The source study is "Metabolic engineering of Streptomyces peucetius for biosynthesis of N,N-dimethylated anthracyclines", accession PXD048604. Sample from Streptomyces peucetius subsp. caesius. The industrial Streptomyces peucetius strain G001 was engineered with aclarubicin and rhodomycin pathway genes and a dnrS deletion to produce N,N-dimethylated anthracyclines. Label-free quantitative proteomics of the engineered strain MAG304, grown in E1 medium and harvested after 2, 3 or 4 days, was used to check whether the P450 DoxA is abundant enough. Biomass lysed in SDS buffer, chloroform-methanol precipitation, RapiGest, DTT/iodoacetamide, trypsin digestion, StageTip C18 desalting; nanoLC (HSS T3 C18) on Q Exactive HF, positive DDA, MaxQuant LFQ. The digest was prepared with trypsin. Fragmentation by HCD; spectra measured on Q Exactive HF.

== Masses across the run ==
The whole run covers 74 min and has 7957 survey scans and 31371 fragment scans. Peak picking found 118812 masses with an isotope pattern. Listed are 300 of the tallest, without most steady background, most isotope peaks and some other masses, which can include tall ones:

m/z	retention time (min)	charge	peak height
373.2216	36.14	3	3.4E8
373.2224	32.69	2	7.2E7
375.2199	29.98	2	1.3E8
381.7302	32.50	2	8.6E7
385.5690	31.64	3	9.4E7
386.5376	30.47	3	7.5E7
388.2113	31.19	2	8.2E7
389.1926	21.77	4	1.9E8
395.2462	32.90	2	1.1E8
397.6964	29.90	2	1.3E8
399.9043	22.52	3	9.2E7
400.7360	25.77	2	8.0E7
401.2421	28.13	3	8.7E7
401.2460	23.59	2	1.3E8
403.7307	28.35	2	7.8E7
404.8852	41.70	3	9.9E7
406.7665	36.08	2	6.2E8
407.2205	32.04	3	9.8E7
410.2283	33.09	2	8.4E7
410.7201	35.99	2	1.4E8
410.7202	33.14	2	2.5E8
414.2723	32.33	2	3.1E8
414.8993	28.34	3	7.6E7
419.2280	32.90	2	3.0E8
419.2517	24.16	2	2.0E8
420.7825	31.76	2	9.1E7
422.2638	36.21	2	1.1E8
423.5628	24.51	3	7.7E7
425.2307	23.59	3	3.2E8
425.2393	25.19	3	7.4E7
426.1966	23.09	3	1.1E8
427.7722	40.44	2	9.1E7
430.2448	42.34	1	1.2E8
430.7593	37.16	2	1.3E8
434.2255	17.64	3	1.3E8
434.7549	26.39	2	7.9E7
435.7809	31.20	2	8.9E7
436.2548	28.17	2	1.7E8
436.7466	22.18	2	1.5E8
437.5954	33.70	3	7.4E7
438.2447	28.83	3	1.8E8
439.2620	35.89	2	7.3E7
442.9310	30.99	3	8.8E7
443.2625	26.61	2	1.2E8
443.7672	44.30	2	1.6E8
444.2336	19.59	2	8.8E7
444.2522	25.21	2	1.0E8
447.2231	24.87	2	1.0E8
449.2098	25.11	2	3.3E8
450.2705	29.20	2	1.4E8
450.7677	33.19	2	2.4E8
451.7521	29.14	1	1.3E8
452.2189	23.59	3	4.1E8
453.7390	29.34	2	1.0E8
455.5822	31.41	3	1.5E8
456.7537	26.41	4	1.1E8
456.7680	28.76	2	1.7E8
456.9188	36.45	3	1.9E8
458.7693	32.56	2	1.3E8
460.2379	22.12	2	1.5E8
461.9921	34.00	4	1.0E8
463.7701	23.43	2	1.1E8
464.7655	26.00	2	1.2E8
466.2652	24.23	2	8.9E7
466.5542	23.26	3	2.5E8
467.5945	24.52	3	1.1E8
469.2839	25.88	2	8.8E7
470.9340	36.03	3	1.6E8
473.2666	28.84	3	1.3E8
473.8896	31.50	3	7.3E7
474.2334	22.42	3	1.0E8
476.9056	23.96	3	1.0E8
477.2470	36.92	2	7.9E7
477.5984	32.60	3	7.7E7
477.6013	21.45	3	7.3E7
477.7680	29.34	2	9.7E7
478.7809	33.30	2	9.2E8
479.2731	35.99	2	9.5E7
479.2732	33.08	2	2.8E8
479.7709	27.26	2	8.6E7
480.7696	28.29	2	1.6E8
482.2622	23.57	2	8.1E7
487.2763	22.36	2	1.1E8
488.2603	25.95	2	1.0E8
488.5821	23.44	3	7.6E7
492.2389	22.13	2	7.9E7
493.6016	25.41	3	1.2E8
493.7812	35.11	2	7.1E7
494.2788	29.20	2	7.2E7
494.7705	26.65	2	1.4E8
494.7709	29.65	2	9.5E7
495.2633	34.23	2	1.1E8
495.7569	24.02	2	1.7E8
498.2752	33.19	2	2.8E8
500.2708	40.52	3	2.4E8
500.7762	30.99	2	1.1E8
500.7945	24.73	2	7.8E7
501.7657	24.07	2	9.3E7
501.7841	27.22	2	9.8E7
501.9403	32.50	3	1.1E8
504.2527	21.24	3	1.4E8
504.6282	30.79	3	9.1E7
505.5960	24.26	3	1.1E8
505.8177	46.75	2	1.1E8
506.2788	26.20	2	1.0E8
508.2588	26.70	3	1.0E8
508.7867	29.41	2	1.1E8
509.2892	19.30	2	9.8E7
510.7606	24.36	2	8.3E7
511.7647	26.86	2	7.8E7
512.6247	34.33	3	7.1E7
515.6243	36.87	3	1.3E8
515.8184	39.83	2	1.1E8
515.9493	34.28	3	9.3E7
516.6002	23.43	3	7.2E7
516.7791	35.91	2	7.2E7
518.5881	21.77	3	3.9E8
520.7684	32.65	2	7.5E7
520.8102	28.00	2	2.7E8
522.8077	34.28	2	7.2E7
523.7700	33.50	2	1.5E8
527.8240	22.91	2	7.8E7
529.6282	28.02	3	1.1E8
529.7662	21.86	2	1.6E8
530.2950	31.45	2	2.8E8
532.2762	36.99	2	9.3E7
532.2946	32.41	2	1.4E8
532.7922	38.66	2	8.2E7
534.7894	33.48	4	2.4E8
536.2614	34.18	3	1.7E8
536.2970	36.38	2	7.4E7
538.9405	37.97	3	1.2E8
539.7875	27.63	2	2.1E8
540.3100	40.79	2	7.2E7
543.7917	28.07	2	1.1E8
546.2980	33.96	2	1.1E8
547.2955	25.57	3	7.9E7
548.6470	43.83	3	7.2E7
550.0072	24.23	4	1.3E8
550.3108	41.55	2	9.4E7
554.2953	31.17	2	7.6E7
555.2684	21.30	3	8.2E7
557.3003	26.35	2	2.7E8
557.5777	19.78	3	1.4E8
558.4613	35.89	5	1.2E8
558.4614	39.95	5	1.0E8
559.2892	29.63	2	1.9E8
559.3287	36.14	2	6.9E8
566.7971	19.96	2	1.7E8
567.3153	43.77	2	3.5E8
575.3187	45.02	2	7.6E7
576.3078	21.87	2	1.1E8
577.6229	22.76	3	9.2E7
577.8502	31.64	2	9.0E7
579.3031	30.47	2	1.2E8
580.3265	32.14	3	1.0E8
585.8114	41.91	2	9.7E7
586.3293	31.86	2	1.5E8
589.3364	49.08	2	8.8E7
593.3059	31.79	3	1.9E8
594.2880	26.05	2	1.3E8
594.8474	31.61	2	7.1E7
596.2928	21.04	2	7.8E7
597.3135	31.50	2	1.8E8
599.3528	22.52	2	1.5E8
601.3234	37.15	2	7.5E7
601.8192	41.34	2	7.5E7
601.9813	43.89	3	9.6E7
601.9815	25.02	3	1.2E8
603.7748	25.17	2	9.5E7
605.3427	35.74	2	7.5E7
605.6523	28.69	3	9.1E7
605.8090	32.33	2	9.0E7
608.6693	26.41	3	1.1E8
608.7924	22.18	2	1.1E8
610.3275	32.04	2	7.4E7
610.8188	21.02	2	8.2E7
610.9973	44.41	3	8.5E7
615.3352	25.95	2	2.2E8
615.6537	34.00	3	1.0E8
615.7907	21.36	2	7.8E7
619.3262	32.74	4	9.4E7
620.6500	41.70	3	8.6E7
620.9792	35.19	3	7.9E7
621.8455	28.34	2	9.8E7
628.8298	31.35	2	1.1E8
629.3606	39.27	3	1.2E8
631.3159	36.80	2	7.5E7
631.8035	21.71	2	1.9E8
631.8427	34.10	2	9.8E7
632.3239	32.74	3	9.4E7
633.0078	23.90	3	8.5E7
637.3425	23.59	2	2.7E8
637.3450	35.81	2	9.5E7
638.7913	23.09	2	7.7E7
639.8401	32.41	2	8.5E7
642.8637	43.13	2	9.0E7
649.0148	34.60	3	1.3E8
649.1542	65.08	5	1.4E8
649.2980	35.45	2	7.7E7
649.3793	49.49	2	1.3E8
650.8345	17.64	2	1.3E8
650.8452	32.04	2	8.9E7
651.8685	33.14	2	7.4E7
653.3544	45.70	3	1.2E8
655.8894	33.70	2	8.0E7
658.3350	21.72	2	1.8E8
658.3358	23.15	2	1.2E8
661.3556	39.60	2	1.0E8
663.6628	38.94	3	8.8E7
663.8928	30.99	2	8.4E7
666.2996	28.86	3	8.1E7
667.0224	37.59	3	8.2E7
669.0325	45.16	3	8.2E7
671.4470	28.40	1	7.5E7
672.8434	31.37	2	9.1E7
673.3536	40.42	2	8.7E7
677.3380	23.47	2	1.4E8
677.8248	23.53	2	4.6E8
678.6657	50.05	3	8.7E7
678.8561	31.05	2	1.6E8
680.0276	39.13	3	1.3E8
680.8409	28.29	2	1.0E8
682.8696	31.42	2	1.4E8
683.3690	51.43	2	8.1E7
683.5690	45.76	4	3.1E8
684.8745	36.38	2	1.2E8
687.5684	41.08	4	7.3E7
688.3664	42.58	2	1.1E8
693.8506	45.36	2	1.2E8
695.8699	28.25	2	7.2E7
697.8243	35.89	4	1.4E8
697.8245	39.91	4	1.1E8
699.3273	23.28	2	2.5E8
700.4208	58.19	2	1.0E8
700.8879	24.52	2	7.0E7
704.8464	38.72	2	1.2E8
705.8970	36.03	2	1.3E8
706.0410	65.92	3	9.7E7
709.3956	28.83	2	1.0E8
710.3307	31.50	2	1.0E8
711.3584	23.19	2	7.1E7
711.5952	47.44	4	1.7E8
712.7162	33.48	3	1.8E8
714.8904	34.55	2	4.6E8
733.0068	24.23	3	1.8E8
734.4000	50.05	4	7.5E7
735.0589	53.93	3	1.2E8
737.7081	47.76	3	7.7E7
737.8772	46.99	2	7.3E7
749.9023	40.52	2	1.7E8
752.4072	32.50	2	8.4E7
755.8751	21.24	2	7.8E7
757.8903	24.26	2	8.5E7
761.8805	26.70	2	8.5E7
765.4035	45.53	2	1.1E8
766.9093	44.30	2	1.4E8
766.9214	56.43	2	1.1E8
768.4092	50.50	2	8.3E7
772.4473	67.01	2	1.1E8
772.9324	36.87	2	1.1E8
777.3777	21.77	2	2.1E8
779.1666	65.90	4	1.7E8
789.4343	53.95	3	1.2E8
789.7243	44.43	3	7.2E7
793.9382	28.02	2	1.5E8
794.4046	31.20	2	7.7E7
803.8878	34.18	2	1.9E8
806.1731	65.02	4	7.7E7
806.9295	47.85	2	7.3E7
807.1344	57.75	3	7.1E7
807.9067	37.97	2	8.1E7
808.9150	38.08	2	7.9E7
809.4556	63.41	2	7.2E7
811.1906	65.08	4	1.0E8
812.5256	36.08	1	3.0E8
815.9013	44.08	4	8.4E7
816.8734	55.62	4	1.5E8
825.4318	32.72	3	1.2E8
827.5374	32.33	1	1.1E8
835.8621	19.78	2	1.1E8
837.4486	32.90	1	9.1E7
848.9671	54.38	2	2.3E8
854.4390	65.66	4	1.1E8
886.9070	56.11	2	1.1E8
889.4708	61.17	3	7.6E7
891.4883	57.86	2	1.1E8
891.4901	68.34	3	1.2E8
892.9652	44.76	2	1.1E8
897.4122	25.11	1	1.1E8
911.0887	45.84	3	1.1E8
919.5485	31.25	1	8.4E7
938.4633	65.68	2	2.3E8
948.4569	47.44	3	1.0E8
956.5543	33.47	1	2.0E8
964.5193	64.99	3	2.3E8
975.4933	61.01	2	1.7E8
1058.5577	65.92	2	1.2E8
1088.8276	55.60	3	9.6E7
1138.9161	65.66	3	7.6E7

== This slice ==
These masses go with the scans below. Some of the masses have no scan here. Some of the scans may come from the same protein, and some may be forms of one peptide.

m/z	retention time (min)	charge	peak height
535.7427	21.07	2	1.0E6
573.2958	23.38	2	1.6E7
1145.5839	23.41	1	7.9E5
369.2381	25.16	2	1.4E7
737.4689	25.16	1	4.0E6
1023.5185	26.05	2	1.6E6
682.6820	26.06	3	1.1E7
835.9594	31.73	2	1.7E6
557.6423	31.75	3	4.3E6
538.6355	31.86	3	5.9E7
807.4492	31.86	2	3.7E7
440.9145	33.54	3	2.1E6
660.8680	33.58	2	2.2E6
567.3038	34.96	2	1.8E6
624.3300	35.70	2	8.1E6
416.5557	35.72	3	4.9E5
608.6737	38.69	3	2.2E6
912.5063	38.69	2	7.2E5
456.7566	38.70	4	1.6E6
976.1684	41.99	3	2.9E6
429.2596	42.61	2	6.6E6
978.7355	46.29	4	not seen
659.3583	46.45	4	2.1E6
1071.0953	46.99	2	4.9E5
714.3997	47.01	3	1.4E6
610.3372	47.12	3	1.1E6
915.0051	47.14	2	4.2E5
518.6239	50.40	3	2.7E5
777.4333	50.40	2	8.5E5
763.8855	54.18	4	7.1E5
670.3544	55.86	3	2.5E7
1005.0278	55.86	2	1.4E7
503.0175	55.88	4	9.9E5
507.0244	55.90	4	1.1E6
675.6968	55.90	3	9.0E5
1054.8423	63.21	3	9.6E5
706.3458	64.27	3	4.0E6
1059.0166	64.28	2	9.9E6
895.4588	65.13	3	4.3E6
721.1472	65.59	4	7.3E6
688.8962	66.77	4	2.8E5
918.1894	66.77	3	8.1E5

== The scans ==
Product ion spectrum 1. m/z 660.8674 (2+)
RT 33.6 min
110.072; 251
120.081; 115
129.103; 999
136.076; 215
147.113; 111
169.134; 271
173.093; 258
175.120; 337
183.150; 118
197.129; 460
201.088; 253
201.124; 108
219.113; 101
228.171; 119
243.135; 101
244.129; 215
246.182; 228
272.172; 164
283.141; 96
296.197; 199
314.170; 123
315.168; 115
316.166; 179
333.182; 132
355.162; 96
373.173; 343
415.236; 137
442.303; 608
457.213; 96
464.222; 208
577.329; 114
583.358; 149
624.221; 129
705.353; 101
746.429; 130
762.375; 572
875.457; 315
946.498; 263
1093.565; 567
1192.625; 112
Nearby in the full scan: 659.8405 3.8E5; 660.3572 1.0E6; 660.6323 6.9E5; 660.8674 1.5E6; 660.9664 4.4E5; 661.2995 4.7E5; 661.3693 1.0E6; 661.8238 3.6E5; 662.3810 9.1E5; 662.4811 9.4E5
Match: KVFALGGSVEASR
Estimated confidence: 99%
Competing matches: none found
Fragment annotation: y8 at 762.375, y11 at 1093.565, y8-NH3++ at 373.173, y1 at 175.120, y9 at 875.457, y10 at 946.498, internal GSV at 244.129, y3-NH3 at 316.166, b2 at 228.171, Imm-F at 120.081, internal LGGS at 315.168, y12 at 1192.625, y7 at 705.353

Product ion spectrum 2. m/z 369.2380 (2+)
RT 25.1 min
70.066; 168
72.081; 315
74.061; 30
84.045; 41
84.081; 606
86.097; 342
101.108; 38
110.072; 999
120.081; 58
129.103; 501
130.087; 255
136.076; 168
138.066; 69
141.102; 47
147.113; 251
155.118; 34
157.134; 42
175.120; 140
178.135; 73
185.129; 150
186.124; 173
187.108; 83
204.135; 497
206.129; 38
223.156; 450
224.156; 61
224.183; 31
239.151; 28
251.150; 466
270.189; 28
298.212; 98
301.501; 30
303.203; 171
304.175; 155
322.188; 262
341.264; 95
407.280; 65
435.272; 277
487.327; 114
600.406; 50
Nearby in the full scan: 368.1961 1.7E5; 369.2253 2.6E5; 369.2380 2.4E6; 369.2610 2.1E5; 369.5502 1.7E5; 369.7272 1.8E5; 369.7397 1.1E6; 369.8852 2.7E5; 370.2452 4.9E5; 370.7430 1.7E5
Match: HLALVGK
Estimated confidence: 99%
Competing matches: none found
Fragment annotation: Imm-H at 110.072, Imm-K-NH3 at 84.081, y1-H2O at 129.103, y2 at 204.135, b2 at 251.150, a2 at 223.156, Imm-L/I at 86.097, Imm-V at 72.081, b4 at 435.272, b3 at 322.188, y1-NH3 at 130.087, y1 at 147.113, y2-H2O at 186.124, y3 at 303.203, b3-H2O at 304.175, internal LA at 185.129, y5 at 487.327, internal LAL at 298.212, y2-NH3 at 187.108, a4 at 407.280, y6 at 600.406, internal LA-CO at 157.134, Imm-K at 101.108

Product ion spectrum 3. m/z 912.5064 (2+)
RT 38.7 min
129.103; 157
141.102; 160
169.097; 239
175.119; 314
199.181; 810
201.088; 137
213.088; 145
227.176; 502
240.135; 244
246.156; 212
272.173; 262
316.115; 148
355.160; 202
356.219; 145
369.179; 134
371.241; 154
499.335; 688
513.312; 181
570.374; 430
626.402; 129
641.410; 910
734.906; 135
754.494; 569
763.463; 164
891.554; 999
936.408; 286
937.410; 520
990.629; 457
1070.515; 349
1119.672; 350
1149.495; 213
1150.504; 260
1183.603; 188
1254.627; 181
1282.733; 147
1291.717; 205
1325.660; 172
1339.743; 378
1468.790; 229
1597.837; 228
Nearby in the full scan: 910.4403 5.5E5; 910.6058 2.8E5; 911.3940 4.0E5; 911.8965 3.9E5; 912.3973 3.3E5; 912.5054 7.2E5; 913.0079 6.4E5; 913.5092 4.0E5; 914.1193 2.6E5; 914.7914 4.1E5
Match: LLEEGYEVHIAAPVRK
Estimated confidence: 99%
Competing matches: none found
Fragment annotation: y8 at 891.554, y6 at 641.410, a2 at 199.181, y4 at 499.335, y7 at 754.494, b2 at 227.176, y9 at 990.629, y5 at 570.374, y12 at 1339.743, y10 at 1119.672, b9 at 1070.515, internal AAP at 240.135, internal AP at 169.097, y13 at 1468.790, y14 at 1597.837, b10 at 1183.603, b11 at 1254.627, b12 at 1325.660, internal AP-CO at 141.102, y1-H2O at 129.103, internal EEG at 316.115, y11 at 1282.733, b3 at 356.219, y13++ at 734.906

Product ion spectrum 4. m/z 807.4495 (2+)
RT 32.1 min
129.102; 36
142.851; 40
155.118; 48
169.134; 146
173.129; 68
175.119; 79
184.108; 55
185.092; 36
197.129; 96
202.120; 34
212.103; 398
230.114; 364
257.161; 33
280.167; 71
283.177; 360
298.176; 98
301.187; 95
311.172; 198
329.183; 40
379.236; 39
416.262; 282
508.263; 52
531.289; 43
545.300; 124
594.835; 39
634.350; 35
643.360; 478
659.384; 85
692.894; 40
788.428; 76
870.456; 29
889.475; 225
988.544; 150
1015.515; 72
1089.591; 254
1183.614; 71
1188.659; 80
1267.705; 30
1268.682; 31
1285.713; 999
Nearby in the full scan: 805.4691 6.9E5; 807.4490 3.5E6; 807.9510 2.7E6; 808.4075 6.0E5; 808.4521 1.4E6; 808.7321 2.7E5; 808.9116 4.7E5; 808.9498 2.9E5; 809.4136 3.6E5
Match: AGTVPVTVTEKDGALR
Estimated confidence: 99%
Competing matches: none found
Fragment annotation: y12 at 1285.713, y12++ at 643.360, b3-H2O at 212.103, b3 at 230.114, y4 at 416.262, y10 at 1089.591, y8 at 889.475, b4-H2O at 311.172, y9 at 988.544, internal VP-CO at 169.134, y10++ at 545.300, internal TVP at 298.176, internal VP at 197.129, a4 at 301.187, y6 at 659.384, y11 at 1188.659, y1 at 175.119, y7 at 788.428, internal TVP-H2O at 280.167, y5 at 531.289, y13++ at 692.894, b4 at 329.183, y11++ at 594.835, y12-H2O++ at 634.350, a3 at 202.120, y12-NH3 at 1268.682, y12-H2O at 1267.705

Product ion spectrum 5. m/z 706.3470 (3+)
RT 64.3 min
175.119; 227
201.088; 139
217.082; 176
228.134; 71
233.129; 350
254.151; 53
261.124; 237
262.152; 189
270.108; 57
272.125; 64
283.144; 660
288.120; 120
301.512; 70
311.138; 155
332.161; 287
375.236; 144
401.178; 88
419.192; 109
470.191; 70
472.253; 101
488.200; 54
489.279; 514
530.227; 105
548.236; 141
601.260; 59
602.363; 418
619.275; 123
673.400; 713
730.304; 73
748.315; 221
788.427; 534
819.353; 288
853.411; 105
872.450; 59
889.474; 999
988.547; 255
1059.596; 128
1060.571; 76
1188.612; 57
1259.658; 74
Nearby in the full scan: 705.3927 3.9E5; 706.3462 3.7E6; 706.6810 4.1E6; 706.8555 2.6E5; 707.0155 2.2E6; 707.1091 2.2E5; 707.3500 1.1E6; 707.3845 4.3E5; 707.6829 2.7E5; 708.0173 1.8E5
Match: FYPYASEAEAVTDALNLSR
Estimated confidence: 99%
Competing matches: none found
Fragment annotation: y8 at 889.474, y6 at 673.400, a2 at 283.144, y7 at 788.427, y4 at 489.279, y5 at 602.363, internal YP-CO at 233.129, internal PYA at 332.161, y9 at 988.547, internal YP at 261.124, y1 at 175.119, y2 at 262.152, internal SE at 217.082, b2 at 311.138, y3 at 375.236, internal PYASE at 548.236, internal EA at 201.088, internal PYASEA at 619.275, internal ASE at 288.120, internal PYAS at 419.192, y4-NH3 at 472.253, y12 at 1259.658, internal LN at 228.134, internal AEA at 272.125, y8-NH3 at 872.450, internal ASE-H2O at 270.108, y11 at 1188.612

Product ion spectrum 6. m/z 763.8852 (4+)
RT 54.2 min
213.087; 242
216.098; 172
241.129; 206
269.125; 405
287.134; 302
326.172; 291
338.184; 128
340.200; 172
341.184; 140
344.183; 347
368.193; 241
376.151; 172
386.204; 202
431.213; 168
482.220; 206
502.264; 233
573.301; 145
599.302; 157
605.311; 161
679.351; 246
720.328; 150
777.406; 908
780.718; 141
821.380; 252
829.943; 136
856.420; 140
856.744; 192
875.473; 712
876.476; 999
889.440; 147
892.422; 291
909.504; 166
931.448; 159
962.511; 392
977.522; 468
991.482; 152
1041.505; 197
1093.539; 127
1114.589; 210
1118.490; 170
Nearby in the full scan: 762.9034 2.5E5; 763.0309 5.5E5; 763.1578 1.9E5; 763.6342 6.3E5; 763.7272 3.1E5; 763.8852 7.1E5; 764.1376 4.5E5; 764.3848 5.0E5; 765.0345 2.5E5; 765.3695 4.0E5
Match: GGTAVVLDGVTPPRDDAGC(+57.02)VHTVPWFTAR via the M+1 peak
Estimated confidence: 90%
Competing matches: none found
Fragment annotation: y7 at 876.476, y6 at 777.406, y8 at 977.522, b4-H2O at 269.125, b4 at 287.134, b5-H2O at 368.193, y9 at 1114.589, b5 at 386.204, y18++ at 1041.505, b3 at 216.098, y24+++ at 889.440, y23+++ at 856.420, internal VHT at 338.184

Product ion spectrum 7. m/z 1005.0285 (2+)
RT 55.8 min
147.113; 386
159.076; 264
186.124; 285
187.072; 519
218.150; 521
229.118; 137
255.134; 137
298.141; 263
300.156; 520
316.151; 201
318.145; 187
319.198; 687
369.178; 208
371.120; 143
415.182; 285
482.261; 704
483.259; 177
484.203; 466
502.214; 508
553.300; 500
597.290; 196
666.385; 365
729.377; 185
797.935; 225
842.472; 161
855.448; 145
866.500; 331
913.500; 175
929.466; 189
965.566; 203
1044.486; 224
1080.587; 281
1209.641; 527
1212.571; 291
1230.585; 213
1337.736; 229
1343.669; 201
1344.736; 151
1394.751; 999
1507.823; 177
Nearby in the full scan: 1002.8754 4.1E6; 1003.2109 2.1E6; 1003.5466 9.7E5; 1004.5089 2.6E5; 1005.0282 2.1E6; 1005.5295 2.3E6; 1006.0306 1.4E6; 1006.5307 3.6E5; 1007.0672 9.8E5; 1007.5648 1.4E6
Match: DALDSIGKEDVSILAYTAK
Estimated confidence: 99%
Competing matches: none found
Fragment annotation: y13 at 1394.751, y4 at 482.261, y3 at 319.198, y11 at 1209.641, y2 at 218.150, b3 at 300.156, b2 at 187.072, b5 at 502.214, y5 at 553.300, b5-H2O at 484.203, y1 at 147.113, y6 at 666.385, y8 at 866.500, b12-H2O at 1212.571, internal GK at 186.124, b4 at 415.182, y10 at 1080.587, a2 at 159.076, internal LDS-H2O at 298.141, y12 at 1337.736, y15++ at 797.935, b10 at 1044.486, b12 at 1230.585, y9 at 965.566, internal LDS at 316.151, b13 at 1343.669, b6-H2O at 597.290, b9 at 929.466, y14 at 1507.823, y16++ at 855.448, internal LD at 229.118

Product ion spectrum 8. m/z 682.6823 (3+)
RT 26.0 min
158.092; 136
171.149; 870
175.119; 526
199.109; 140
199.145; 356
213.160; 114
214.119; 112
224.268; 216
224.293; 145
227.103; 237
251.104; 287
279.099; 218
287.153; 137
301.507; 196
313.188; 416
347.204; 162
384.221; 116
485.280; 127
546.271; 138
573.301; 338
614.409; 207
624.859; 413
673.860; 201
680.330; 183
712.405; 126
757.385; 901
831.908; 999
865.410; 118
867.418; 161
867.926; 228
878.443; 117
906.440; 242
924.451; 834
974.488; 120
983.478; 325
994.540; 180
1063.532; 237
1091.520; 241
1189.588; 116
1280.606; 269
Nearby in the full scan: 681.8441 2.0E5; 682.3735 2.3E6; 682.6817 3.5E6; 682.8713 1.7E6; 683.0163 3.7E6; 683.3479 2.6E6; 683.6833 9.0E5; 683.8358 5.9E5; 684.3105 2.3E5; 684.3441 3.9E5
Match: VVNAPERPAEPEPSPEATR
Estimated confidence: 99%
Competing matches: none found
Fragment annotation: y15++ at 831.908, y7 at 757.385, a2 at 171.149, y17++ at 924.451, y1 at 175.119, b3 at 313.188, b2 at 199.145, y5 at 573.301, y9 at 983.478, y12 at 1280.606, internal PE at 227.103, y16++ 13C at 867.926, y3 at 347.204, y16++ at 867.418, internal PE-CO at 199.109, y5++ at 287.153, y1-NH3 at 158.092, b4 at 384.221, internal VN at 214.119

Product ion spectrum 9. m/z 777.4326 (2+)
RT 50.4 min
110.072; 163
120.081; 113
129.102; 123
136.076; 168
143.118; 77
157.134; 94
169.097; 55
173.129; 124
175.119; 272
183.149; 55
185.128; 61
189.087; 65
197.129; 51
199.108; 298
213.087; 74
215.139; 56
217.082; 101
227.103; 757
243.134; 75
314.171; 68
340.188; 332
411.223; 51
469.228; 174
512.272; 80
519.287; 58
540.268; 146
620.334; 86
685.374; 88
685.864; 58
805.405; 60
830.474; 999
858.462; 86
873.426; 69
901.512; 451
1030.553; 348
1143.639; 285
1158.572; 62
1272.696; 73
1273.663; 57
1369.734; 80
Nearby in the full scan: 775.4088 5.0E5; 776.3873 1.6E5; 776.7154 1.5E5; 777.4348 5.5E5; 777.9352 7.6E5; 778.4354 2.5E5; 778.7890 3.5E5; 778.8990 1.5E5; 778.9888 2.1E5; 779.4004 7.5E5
Match: ALPELEAPITGSSIR
Estimated confidence: 99%
Competing matches: none found
Fragment annotation: y8 at 830.474, internal PE at 227.103, y9 at 901.512, y10 at 1030.553, internal LPE at 340.188, internal PE-CO at 199.108, y11 at 1143.639, y1 at 175.119, internal PELE at 469.228, internal PELEA at 540.268, a2 at 157.134, y13++ at 685.374, y6 at 620.334, y13 at 1369.734, internal EL at 243.134, internal LEA at 314.171, b2 at 185.128, y5 at 519.287, internal IT at 215.139, internal AP at 169.097, b4 at 411.223, internal IT-H2O at 197.129

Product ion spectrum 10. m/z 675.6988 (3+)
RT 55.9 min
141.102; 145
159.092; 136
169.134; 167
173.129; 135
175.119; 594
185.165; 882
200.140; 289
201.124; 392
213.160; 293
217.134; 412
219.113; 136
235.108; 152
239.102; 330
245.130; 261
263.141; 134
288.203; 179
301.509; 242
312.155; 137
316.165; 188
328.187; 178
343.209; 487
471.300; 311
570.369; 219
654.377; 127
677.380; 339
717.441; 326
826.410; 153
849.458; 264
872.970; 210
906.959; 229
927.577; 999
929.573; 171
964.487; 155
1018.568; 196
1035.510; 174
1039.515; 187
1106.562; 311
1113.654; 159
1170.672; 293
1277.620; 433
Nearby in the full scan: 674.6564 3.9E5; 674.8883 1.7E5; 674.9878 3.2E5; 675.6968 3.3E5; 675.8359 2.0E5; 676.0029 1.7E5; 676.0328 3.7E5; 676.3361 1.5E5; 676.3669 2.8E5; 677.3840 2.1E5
Match: IVDFAGDHGWPLFVKPAR
Estimated confidence: 99%
Competing matches: none found
Fragment annotation: y8 at 927.577, a2 at 185.165, y1 at 175.119, y3 at 343.209, y6 at 717.441, y4 at 471.300, b2 at 213.160, y10 at 1170.672, y15++ at 849.458, y16++ at 906.959, y5 at 570.369, b3 at 328.187, y9 at 1113.654, Imm-W at 159.092, internal FA at 219.113, y11++ at 654.377

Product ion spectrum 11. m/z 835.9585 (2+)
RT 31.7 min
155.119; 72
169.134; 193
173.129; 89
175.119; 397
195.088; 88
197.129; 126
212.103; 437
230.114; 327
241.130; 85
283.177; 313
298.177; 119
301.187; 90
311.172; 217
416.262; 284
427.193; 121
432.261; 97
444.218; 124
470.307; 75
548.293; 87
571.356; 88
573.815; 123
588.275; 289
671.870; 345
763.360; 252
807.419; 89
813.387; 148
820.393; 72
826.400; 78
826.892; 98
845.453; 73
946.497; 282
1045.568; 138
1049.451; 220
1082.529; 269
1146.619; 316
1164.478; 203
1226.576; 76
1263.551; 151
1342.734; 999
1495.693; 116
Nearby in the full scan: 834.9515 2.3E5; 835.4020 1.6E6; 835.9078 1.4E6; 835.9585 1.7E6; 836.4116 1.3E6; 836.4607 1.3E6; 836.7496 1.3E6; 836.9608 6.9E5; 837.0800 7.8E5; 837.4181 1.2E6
Relative to scan 4, the neutral mass is about 57.02 Da heavier. The peaks in common include scan 4's b3, y1 and y4. Shifted by that mass, divided by the ion's charge: that scan's y7 to 845.453, y8 to 946.497, y9 to 1045.568, y10 to 1146.619, y10++ to 573.815.
Match: AGTVPVTVTEK(+57.02)DGALR
Estimated confidence: 55%
Competing matches: AGTVPVTVTE(+57.02)KDGALR, 10%; AGTVPVTVTEKD(+57.02)GALR, 10%
Same sequence; the site is what is uncertain.
Fragment annotation (top candidate): y12 at 1342.734, b3-H2O at 212.103, y1 at 175.119, y12++ at 671.870, b3 at 230.114, y10 at 1146.619, y4 at 416.262, y8 at 946.497, b4-H2O at 311.172, internal VP-CO at 169.134, y9 at 1045.568, internal VP at 197.129, y10++ at 573.815, internal TVP at 298.177, y7 at 845.453

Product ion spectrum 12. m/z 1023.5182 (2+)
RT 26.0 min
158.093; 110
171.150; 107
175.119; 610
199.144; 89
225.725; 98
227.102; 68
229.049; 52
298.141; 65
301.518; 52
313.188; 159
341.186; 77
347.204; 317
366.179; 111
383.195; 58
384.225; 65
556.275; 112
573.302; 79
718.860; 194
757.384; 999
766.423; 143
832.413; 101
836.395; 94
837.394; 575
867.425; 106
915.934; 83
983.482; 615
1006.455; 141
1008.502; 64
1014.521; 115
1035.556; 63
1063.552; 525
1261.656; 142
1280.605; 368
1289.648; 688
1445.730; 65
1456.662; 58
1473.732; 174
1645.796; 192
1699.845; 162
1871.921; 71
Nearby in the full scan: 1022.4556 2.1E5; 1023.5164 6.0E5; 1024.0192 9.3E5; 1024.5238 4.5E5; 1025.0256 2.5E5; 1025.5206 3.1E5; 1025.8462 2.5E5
Same neutral mass as scan 8, at another charge and at about the same time. Shared peaks include that scan's b4, y1, y3, y5, y7, y9, y12 and y16++.
Match: VVNAPERPAEPEPSPEATR
Estimated confidence: 99%
Competing matches: none found
Fragment annotation: y7 at 757.384, b12 at 1289.648, y9 at 983.482, y1 at 175.119, b10 at 1063.552, y12 at 1280.605, y3 at 347.204, y13++ at 718.860, y15-NH3 at 1645.796, b14 at 1473.732, b16 at 1699.845, b3 at 313.188, b7 at 766.423, a12 at 1261.656, parent-H2O++ at 1014.521, y5-NH3 at 556.275, y1-NH3 at 158.093, a2 at 171.150, y16++ at 867.425, b2 at 199.144, y17-NH3++ at 915.934, y5 at 573.302, b18 at 1871.921, internal PE at 227.102, a14 at 1445.730, b4 at 384.225, internal APE at 298.141, a10 at 1035.556

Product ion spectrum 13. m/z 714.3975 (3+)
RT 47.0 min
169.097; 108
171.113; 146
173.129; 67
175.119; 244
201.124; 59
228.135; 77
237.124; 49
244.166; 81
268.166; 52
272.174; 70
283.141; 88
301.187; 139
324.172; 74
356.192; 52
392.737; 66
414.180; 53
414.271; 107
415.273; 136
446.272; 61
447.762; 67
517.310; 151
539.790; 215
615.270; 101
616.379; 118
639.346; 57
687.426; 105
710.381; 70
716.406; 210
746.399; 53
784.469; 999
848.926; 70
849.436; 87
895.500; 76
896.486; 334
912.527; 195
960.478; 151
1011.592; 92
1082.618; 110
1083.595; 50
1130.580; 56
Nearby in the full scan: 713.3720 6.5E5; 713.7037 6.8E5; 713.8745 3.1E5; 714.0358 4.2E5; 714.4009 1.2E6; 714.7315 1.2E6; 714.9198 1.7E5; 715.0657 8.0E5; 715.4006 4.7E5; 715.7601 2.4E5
Match: VAYSPSLGGQVAVQPAVATAVR
Estimated confidence: 99%
Competing matches: none found
Fragment annotation: y8 at 784.469, y1 at 175.119, y9 at 912.527, y5 at 517.310, b10 at 960.478, b2 at 171.113, y6 at 616.379, internal PA at 169.097, y10 at 1011.592, internal QV at 228.135, y9-NH3 at 895.500, y9-H2O++ at 447.762, internal SL-CO at 173.129, y8++ at 392.737, y4 at 446.272, internal SL at 201.124, b12 at 1130.580, internal LGGQ at 356.192, internal PAV at 268.166

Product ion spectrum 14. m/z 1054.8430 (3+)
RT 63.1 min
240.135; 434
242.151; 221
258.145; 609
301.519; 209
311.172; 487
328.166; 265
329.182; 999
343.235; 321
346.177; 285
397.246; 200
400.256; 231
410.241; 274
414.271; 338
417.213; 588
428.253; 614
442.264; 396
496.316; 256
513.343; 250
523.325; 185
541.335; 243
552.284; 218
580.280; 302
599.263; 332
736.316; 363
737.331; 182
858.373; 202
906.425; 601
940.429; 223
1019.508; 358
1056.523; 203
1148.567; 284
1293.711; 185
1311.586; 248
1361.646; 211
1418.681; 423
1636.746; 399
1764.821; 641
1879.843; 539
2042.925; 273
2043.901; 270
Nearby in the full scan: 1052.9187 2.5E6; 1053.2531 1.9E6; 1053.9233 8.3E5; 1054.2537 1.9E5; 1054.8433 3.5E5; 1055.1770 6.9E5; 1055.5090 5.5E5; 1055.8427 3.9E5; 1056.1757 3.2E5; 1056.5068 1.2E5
Match: LSGLAVPTFAYYN(+0.98)GASMGGGVEIGLHC(+57.02)TYR
Estimated confidence: 85%
Competing matches: none found
Fragment annotation: internal SGLA at 329.182, y17 at 1764.821, b3 at 258.145, y7 at 906.425, internal PTFA at 417.213, y18 at 1879.843, b3-H2O at 240.135, y13 at 1418.681, y15 at 1636.746, b5 at 442.264, y5 at 736.316, y8 at 1019.508, a5 at 414.271, y4 at 599.263, internal PTFAY at 580.280, internal PTF at 346.177, y9 at 1148.567, y19 at 2042.925, internal PTF-H2O at 328.166, a6 at 513.343, y24++ at 1311.586, b6 at 541.335, y18++ at 940.429, internal GLA at 242.151, y12 at 1361.646, b6-H2O at 523.325

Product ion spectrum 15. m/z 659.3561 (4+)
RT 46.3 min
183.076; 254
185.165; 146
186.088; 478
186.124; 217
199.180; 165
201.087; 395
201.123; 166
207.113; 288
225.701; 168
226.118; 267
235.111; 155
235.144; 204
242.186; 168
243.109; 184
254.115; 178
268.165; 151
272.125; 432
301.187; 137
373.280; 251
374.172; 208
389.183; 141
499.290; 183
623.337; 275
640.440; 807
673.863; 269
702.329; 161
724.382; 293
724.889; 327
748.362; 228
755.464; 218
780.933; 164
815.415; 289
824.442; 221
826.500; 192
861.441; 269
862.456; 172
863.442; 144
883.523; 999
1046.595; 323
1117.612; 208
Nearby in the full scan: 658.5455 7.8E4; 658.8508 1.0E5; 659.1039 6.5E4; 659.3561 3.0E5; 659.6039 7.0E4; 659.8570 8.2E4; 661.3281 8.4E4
Match: no confident match

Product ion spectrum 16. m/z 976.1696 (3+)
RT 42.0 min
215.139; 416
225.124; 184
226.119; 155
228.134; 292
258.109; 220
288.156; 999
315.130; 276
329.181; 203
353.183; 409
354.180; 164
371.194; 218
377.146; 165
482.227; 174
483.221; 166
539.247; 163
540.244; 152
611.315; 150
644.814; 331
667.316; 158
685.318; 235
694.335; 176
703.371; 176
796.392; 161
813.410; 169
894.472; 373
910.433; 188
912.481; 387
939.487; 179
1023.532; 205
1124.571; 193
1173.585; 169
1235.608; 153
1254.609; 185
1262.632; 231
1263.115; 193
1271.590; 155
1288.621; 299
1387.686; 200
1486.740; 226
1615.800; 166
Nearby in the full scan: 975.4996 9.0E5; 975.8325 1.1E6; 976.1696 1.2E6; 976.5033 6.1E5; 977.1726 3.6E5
Match: ELQEGQKVNFDVVQGQKGPQAENITPA via the M+2 peak
Estimated confidence: 85%
Competing matches: none found
From: Cold-shock protein (OGH68_01050, A0ABY6I040)
Fragment annotation: y3 at 288.156, a2 at 215.139, b3-H2O at 353.183, b8 at 912.481, b8-H2O at 894.472, b11++ at 644.814, b11 at 1288.621, internal VQ at 228.134, internal QEG at 315.130, b6 at 685.318, b23++ at 1262.632, b13 at 1486.740, internal QE at 258.109, b3 at 371.194, internal NIT at 329.181, b12 at 1387.686, b2-H2O at 225.124, b4-H2O at 482.227, b7 at 813.410, b10 at 1173.585, internal NFD at 377.146, internal GPQA at 354.180, b5-H2O at 539.247, b7-NH3 at 796.392, b6-H2O at 667.316, b11-NH3 at 1271.590, internal PQ at 226.119, internal PQAEN at 540.244

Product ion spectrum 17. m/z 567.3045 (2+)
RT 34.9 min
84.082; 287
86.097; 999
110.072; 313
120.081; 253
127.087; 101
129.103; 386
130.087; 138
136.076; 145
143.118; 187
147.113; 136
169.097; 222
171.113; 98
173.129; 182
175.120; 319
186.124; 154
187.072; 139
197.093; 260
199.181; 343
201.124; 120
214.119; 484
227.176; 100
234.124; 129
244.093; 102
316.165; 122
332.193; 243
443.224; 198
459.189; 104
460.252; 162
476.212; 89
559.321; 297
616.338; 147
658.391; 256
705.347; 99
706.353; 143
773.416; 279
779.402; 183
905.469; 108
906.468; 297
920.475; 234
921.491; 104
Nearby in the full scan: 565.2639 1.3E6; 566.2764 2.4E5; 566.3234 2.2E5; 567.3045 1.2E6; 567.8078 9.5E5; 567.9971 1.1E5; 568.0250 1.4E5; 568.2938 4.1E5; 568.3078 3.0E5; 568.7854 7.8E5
Match: VNFDVVQGQK
Estimated confidence: 99%
Competing matches: none found
From: Cold-shock protein (OGH68_01050, A0ABY6I040)
Fragment annotation: b2 at 214.119, y1-H2O at 129.103, y5 at 559.321, Imm-K-NH3 at 84.082, y7 at 773.416, b2-NH3 at 197.093, y6 at 658.391, Imm-F at 120.081, y3 at 332.193, y4-NH3 at 443.224, y4 at 460.252, a2 at 186.124, y1-NH3 at 130.087, y1 at 147.113, b4-NH3 at 459.189, b4 at 476.212

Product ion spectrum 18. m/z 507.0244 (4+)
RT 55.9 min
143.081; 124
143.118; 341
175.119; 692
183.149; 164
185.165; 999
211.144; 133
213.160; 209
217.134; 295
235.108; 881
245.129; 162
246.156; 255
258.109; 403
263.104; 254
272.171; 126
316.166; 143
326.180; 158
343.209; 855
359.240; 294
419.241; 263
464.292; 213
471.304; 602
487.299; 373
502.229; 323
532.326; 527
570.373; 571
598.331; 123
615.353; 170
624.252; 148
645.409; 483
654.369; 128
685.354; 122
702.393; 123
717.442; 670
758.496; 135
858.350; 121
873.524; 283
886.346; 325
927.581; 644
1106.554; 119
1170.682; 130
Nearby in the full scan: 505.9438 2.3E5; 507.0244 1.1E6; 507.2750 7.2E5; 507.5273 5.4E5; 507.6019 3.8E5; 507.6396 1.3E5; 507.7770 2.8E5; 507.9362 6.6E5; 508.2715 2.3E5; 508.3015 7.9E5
Same neutral mass as scan 10, in a different charge state and at about the same time. Shared peaks include that scan's y1, y3, y4, y5, y6, y8, y10 and y11++.
Match: IVDFAGDHGWPLFVKPAR
Estimated confidence: 99%
Competing matches: none found
Fragment annotation: a2 at 185.165, internal DF-CO at 235.108, y3 at 343.209, y1 at 175.119, y6 at 717.442, y8 at 927.581, y4 at 471.304, y5 at 570.373, y2 at 246.156, internal DF at 263.104, y8++ at 464.292, b2 at 213.160, internal PL-CO at 183.149, y3-NH3 at 326.180, internal PL at 211.144, y10 at 1170.682, y11++ at 654.369

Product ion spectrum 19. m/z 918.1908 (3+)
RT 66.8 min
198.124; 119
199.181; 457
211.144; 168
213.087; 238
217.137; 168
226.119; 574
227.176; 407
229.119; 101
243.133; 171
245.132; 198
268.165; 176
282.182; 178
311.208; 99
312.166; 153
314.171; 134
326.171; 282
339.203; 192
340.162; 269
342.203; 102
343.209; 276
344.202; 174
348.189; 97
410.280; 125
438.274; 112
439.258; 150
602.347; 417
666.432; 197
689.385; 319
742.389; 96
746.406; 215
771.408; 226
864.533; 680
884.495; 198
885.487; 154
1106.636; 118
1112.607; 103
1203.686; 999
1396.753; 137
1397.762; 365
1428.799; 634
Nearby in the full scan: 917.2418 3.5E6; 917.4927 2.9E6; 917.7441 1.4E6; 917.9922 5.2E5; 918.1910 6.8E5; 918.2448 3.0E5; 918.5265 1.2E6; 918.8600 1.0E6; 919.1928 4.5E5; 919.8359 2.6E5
Match: MIVVAGEALIDLVPQPGGGAPTPLLPAR
Estimated confidence: 90%
Competing matches: none found
Fragment annotation: y13 at 1203.686, y8 at 864.533, y15 at 1428.799, internal PQ at 226.119, internal LI-CO at 199.181, y13++ at 602.347, internal LI at 227.176, y3 at 343.209, internal QPGG at 340.162, b8 at 771.408, b2 at 245.132, b9 at 884.495, y6 at 666.432, internal LPA at 282.182, b3 at 344.202, internal PL at 211.144, a2 at 217.137, internal EAL at 314.171, internal PQ-CO at 198.124, y12 at 1106.636, internal LVPQ at 438.274, b11 at 1112.607, internal LID at 342.203, internal ID at 229.119

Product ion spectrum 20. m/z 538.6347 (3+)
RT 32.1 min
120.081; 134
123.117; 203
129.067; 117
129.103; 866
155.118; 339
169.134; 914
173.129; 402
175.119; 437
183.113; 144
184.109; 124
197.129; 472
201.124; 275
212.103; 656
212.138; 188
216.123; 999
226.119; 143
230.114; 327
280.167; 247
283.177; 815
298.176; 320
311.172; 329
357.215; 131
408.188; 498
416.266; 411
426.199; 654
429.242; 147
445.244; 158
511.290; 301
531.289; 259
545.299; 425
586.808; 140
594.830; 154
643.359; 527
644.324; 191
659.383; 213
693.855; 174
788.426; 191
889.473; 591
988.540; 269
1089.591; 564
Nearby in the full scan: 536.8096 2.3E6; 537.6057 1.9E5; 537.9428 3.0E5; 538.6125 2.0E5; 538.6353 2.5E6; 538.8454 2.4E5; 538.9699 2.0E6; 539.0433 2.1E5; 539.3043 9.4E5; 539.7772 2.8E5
Same neutral mass as scan 4, in a different charge state and at about the same time. The peaks in common include scan 4's y6, y7, y8, y9, y10, y10++, y11++ and y12++.
Match: AGTVPVTVTEKDGALR
Estimated confidence: 99%
Competing matches: none found
Fragment annotation: b3-H2O at 212.103, y8 at 889.473, y10 at 1089.591, y12++ at 643.359, y1 at 175.119, y10++ at 545.299, y4 at 416.266, b4-H2O at 311.172, b3 at 230.114, internal TVP at 298.176, y9 at 988.540, y5 at 531.289, internal TVP-H2O at 280.167, y6 at 659.383, y7 at 788.426, y8++ at 445.244, y11++ at 594.830, b2 at 129.067

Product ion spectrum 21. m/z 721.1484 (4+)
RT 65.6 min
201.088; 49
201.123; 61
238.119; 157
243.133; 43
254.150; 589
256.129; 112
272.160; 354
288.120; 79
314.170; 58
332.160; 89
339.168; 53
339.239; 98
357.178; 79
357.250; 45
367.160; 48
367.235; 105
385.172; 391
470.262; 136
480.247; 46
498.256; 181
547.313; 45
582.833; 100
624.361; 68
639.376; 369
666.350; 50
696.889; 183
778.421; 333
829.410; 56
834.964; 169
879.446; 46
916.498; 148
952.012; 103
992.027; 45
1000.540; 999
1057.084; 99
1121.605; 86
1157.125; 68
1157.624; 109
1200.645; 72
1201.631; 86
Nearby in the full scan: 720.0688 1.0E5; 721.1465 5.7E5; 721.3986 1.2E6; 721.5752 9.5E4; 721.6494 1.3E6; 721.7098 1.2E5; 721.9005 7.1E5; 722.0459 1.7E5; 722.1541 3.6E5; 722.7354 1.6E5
Match: not identified

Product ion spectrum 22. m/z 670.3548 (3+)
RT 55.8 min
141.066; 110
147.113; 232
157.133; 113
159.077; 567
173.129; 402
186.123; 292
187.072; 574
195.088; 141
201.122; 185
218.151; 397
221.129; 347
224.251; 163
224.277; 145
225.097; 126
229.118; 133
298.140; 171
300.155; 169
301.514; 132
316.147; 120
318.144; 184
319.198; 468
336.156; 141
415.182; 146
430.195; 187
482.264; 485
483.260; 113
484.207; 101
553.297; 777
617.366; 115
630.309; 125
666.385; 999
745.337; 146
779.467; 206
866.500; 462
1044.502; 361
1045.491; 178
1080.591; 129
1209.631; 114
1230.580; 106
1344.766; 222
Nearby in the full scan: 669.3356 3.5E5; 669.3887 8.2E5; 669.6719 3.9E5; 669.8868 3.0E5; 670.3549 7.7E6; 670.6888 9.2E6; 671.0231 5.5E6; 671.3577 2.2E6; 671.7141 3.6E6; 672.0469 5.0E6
Same neutral mass as scan 7, in a different charge state and at about the same time. Shared peaks include that scan's y2, y3, y4, y5, y6, y8, y10 and y11.
Match: DALDSIGKEDVSILAYTAK
Estimated confidence: 99%
Competing matches: none found
Fragment annotation: y6 at 666.385, y5 at 553.297, b2 at 187.072, a2 at 159.077, y4 at 482.264, y3 at 319.198, y8 at 866.500, y2 at 218.151, b10 at 1044.502, internal GK at 186.123, y1 at 147.113, y7 at 779.467, internal GKED at 430.195, y2-NH3 at 201.122, internal AYT-H2O at 318.144, b3 at 300.155, b4 at 415.182, internal AYT at 336.156, internal LD at 229.118, y10 at 1080.591, y11 at 1209.631, b12 at 1230.580, b5-H2O at 484.207

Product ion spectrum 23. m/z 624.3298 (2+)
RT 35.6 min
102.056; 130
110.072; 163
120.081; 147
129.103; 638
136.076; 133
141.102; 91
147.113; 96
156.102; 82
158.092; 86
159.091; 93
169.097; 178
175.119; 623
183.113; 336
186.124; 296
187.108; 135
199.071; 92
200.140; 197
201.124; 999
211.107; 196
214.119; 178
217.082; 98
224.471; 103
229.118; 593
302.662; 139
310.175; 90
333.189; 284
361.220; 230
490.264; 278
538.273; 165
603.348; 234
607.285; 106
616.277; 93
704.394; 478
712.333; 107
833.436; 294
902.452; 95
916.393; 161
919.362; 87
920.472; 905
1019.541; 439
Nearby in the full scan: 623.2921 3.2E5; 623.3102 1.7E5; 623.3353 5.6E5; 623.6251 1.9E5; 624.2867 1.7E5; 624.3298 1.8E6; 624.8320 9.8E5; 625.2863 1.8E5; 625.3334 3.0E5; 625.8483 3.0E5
Match: EVVSETIESVR
Estimated confidence: 99%
Competing matches: none found
From: Uncharacterized protein (OGH68_09380, A0ABY6IHF9)
Fragment annotation: a2 at 201.124, y8 at 920.472, y1 at 175.119, b2 at 229.118, y6 at 704.394, y9 at 1019.541, y7 at 833.436, y4 at 490.264, y5 at 603.348, y3 at 361.220, b2-H2O at 211.107, internal VS-H2O at 169.097, internal VS at 187.108, a1 at 102.056, internal SE at 217.082, y8-H2O at 902.452, internal SE-H2O at 199.071, b3-H2O at 310.175, y1-NH3 at 158.092

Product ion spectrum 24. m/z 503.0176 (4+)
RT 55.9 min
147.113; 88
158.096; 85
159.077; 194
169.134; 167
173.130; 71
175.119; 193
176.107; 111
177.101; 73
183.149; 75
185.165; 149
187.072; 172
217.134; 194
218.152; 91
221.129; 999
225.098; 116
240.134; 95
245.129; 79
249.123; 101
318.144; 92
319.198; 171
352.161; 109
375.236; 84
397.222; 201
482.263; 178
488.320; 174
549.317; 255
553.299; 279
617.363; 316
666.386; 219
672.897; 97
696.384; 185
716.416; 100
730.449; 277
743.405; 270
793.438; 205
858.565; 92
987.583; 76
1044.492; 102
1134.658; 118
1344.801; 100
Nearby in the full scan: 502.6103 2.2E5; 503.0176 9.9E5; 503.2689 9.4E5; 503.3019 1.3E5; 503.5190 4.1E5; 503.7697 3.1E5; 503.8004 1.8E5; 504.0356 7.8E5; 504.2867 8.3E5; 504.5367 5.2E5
Same neutral mass as scan 7, at another charge and at about the same time. The peaks in common include that scan's b2, b10, y1, y2, y3, y4, y5 and y6.
Match: DALDSIGKEDVSILAYTAK
Estimated confidence: 90%
Competing matches: none found
Fragment annotation: y5 at 553.299, y6 at 666.386, a2 at 159.077, y4 at 482.263, b2 at 187.072, y3 at 319.198, b10 at 1044.492, y2 at 218.152, y1 at 147.113

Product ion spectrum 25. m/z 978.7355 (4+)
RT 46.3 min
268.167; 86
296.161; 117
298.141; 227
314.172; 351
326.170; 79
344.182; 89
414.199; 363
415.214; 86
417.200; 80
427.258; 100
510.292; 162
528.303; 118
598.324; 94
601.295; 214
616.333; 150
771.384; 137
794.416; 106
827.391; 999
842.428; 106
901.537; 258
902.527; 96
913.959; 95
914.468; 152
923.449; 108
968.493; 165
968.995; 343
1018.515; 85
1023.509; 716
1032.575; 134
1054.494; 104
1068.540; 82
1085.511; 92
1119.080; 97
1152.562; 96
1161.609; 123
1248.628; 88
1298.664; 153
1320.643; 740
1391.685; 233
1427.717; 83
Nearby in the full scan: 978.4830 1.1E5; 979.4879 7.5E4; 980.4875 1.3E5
Match: ELALTN(+0.98)GAANGAASTASTATTVTDVTKAPAEPVPEERPEA via the M+2 peak
Estimated confidence: 85%
Competing matches: none found
Fragment annotation: y7 at 827.391, y12 at 1320.643, y9 at 1023.509, y7++ at 414.199, b3 at 314.172, y18++ 13C at 968.995, y13 at 1391.685, y3-H2O at 298.141, y5 at 601.295, y18++ at 968.493, b5-H2O at 510.292, b8 at 771.384, b5 at 528.303, b3-H2O at 296.161, b9 at 842.428, b4 at 427.258, y21++ at 1119.080, y10 at 1152.562, y24++ at 1248.628, y20++ at 1068.540, internal TVTD at 417.200, internal EPV at 326.170

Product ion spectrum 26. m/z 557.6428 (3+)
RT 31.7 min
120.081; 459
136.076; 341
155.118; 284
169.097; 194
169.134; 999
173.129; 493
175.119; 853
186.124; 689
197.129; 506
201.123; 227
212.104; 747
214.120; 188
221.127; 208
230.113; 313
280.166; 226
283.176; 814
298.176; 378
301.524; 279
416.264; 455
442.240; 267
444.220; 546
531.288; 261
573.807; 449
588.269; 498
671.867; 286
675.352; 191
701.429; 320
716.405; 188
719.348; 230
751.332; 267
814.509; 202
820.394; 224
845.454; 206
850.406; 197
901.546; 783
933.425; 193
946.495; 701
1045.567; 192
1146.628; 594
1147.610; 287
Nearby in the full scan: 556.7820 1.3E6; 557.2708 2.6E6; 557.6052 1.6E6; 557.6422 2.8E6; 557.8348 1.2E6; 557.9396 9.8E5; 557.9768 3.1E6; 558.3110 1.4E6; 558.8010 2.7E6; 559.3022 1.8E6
Against scan 4, this peptide measures about 57.02 Da heavier. Shared peaks include that scan's b3, y1, y4 and y5. Moved by the same mass: scan 4's y6 to 716.405, y7 to 845.454, y8 to 946.495, y9 to 1045.567, y10 to 1146.628.
Match: AGTVPVTVTEK(+57.02)DGALR
Estimated confidence: 75%
Competing matches: none found
Fragment annotation: y1 at 175.119, b3-H2O at 212.104, y8 at 946.495, y10 at 1146.628, y4 at 416.264, y10++ at 573.807, internal TVP at 298.176, b3 at 230.113, y12++ at 671.867, y5 at 531.288, internal TVP-H2O at 280.166, y7 at 845.454, y9 at 1045.567, y6 at 716.405

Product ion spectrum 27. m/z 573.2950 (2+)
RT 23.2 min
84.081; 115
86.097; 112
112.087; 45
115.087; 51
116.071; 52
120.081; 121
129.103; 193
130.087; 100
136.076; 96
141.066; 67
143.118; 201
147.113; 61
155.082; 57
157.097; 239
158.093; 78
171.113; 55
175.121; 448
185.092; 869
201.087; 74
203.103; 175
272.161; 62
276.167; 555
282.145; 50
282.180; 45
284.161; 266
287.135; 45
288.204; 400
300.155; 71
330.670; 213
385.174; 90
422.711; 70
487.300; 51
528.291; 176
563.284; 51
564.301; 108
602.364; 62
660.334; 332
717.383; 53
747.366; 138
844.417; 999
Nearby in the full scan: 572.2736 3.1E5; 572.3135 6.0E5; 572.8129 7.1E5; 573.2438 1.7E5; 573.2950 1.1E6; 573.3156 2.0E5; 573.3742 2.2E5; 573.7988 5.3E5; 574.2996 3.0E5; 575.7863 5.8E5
Match: TTVPSPTADTR
Estimated confidence: 99%
Competing matches: none found
From: Uncharacterized protein (OGH68_09380, A0ABY6IHF9)
Fragment annotation: y8 at 844.417, b2-H2O at 185.092, y2 at 276.167, y1 at 175.121, y6 at 660.334, b3-H2O at 284.161, y6++ at 330.670, b2 at 203.103, y7 at 747.366, internal PTAD at 385.174, y1-NH3 at 158.093, y8++ at 422.711, y5 at 563.284, y5++ at 282.145, Imm-R-NH3 at 112.087

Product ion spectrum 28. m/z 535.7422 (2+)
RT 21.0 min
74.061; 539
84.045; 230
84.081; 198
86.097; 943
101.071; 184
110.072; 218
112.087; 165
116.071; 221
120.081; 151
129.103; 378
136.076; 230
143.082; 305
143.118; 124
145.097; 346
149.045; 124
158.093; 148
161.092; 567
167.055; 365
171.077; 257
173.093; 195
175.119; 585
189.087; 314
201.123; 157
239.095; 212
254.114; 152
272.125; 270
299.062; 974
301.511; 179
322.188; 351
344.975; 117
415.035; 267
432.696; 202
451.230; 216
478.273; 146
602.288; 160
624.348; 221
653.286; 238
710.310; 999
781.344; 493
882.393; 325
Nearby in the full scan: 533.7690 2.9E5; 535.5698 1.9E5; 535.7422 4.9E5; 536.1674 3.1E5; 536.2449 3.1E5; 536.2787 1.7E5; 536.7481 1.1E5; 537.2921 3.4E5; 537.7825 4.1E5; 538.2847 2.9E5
Match: TSTAGSDEFR
Estimated confidence: 99%
Competing matches: none found
Fragment annotation: y6 at 710.310, y1 at 175.119, a2 at 161.092, a1 at 74.061, y7 at 781.344, y2 at 322.188, internal TA-CO at 145.097, y8 at 882.393, b2 at 189.087, b3-H2O at 272.125, b2-H2O at 171.077, y5 at 653.286, Imm-E-H2O at 84.045, y3 at 451.230, y8-H2O++ at 432.696, internal TA at 173.093, Imm-R-NH3 at 112.087, Imm-F at 120.081, y1-NH3 at 158.093

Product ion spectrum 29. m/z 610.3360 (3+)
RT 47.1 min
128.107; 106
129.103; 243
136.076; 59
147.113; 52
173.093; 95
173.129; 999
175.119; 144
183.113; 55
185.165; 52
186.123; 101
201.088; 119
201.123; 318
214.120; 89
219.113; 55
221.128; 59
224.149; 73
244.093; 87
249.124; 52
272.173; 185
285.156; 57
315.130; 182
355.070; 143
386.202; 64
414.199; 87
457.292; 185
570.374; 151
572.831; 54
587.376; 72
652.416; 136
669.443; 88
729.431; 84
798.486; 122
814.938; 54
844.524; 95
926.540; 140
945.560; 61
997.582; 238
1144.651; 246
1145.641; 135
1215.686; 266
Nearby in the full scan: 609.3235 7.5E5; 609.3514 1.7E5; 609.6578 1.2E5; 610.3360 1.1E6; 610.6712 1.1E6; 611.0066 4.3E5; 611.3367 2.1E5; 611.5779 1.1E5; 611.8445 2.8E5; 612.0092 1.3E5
Match: TVAENVAFAQEVIGKPR
Estimated confidence: 99%
Competing matches: none found
From: Cell division ATP-binding protein FtsE (ftsE, A0ABY6I836)
Fragment annotation: a2 at 173.129, b2 at 201.123, y11 at 1215.686, y10 at 1144.651, y9 at 997.582, y4 at 457.292, y2 at 272.173, internal AEN at 315.130, y5 at 570.374, y1 at 175.119, y8 at 926.540, y6-NH3 at 652.416, y7 at 798.486, internal AE at 201.088, internal GK at 186.123, internal AE-CO at 173.093, internal NV at 214.120, y6 at 669.443, internal EN at 244.093, internal VAEN at 414.199, internal NVA at 285.156, b2-H2O at 183.113, internal AF at 219.113, y15++ at 814.938, y10++ at 572.831

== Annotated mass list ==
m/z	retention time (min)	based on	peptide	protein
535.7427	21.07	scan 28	TSTAGSDEFR	-
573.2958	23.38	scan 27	TTVPSPTADTR	Uncharacterized protein (A0ABY6IHF9)
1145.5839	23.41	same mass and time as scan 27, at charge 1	TTVPSPTADTR	Uncharacterized protein (A0ABY6IHF9)
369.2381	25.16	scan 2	HLALVGK	-
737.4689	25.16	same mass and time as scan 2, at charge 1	HLALVGK	-
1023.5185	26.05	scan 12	VVNAPERPAEPEPSPEATR	-
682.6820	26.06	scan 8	VVNAPERPAEPEPSPEATR	-
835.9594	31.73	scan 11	AGTVPVTVTEK(+57.02)DGALR (uncertain)	-
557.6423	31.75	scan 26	AGTVPVTVTEK(+57.02)DGALR (uncertain)	-
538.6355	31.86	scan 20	AGTVPVTVTEKDGALR	-
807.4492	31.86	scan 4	AGTVPVTVTEKDGALR	-
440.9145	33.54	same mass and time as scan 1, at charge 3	KVFALGGSVEASR	-
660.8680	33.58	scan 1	KVFALGGSVEASR	-
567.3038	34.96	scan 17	VNFDVVQGQK	Cold-shock protein (A0ABY6I040)
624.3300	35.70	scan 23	EVVSETIESVR	Uncharacterized protein (A0ABY6IHF9)
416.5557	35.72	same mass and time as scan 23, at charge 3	EVVSETIESVR	Uncharacterized protein (A0ABY6IHF9)
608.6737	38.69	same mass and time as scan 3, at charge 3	LLEEGYEVHIAAPVRK	-
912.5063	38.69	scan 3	LLEEGYEVHIAAPVRK	-
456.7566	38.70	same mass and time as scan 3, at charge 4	LLEEGYEVHIAAPVRK	-
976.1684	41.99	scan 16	ELQEGQKVNFDVVQGQKGPQAENITPA via the M+2 peak	Cold-shock protein (A0ABY6I040)
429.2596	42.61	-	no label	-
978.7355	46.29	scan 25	ELALTN(+0.98)GAANGAASTASTATTVTDVTKAPAEPVPEERPEA via the M+2 peak	-
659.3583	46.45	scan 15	no label	-
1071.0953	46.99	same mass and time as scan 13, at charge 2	VAYSPSLGGQVAVQPAVATAVR	-
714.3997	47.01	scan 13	VAYSPSLGGQVAVQPAVATAVR	-
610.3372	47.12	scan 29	TVAENVAFAQEVIGKPR	ftsE
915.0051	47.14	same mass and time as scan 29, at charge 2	TVAENVAFAQEVIGKPR	ftsE
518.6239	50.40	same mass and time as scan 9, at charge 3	ALPELEAPITGSSIR	-
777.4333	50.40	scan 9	ALPELEAPITGSSIR	-
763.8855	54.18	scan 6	GGTAVVLDGVTPPRDDAGC(+57.02)VHTVPWFTAR via the M+1 peak	-
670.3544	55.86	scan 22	DALDSIGKEDVSILAYTAK	-
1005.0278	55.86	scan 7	DALDSIGKEDVSILAYTAK	-
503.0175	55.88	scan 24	DALDSIGKEDVSILAYTAK	-
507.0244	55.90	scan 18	IVDFAGDHGWPLFVKPAR	-
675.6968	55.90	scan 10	IVDFAGDHGWPLFVKPAR	-
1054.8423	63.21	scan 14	LSGLAVPTFAYYN(+0.98)GASMGGGVEIGLHC(+57.02)TYR	-
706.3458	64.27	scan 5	FYPYASEAEAVTDALNLSR	-
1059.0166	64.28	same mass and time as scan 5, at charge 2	FYPYASEAEAVTDALNLSR	-
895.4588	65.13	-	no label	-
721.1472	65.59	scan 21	no label	-
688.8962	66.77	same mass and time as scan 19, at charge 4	MIVVAGEALIDLVPQPGGGAPTPLLPAR	-
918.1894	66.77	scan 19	MIVVAGEALIDLVPQPGGGAPTPLLPAR	-

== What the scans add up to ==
- Scans 16 and 17: 2 peptides of Cold-shock protein (OGH68_01050, A0ABY6I040). These scans cover residues 41-67 of its 67 residues.
- Scans 23 and 27: 2 peptides of Uncharacterized protein (OGH68_09380, A0ABY6IHF9). These scans cover residues 2-12 and 50-60 of its 80 residues.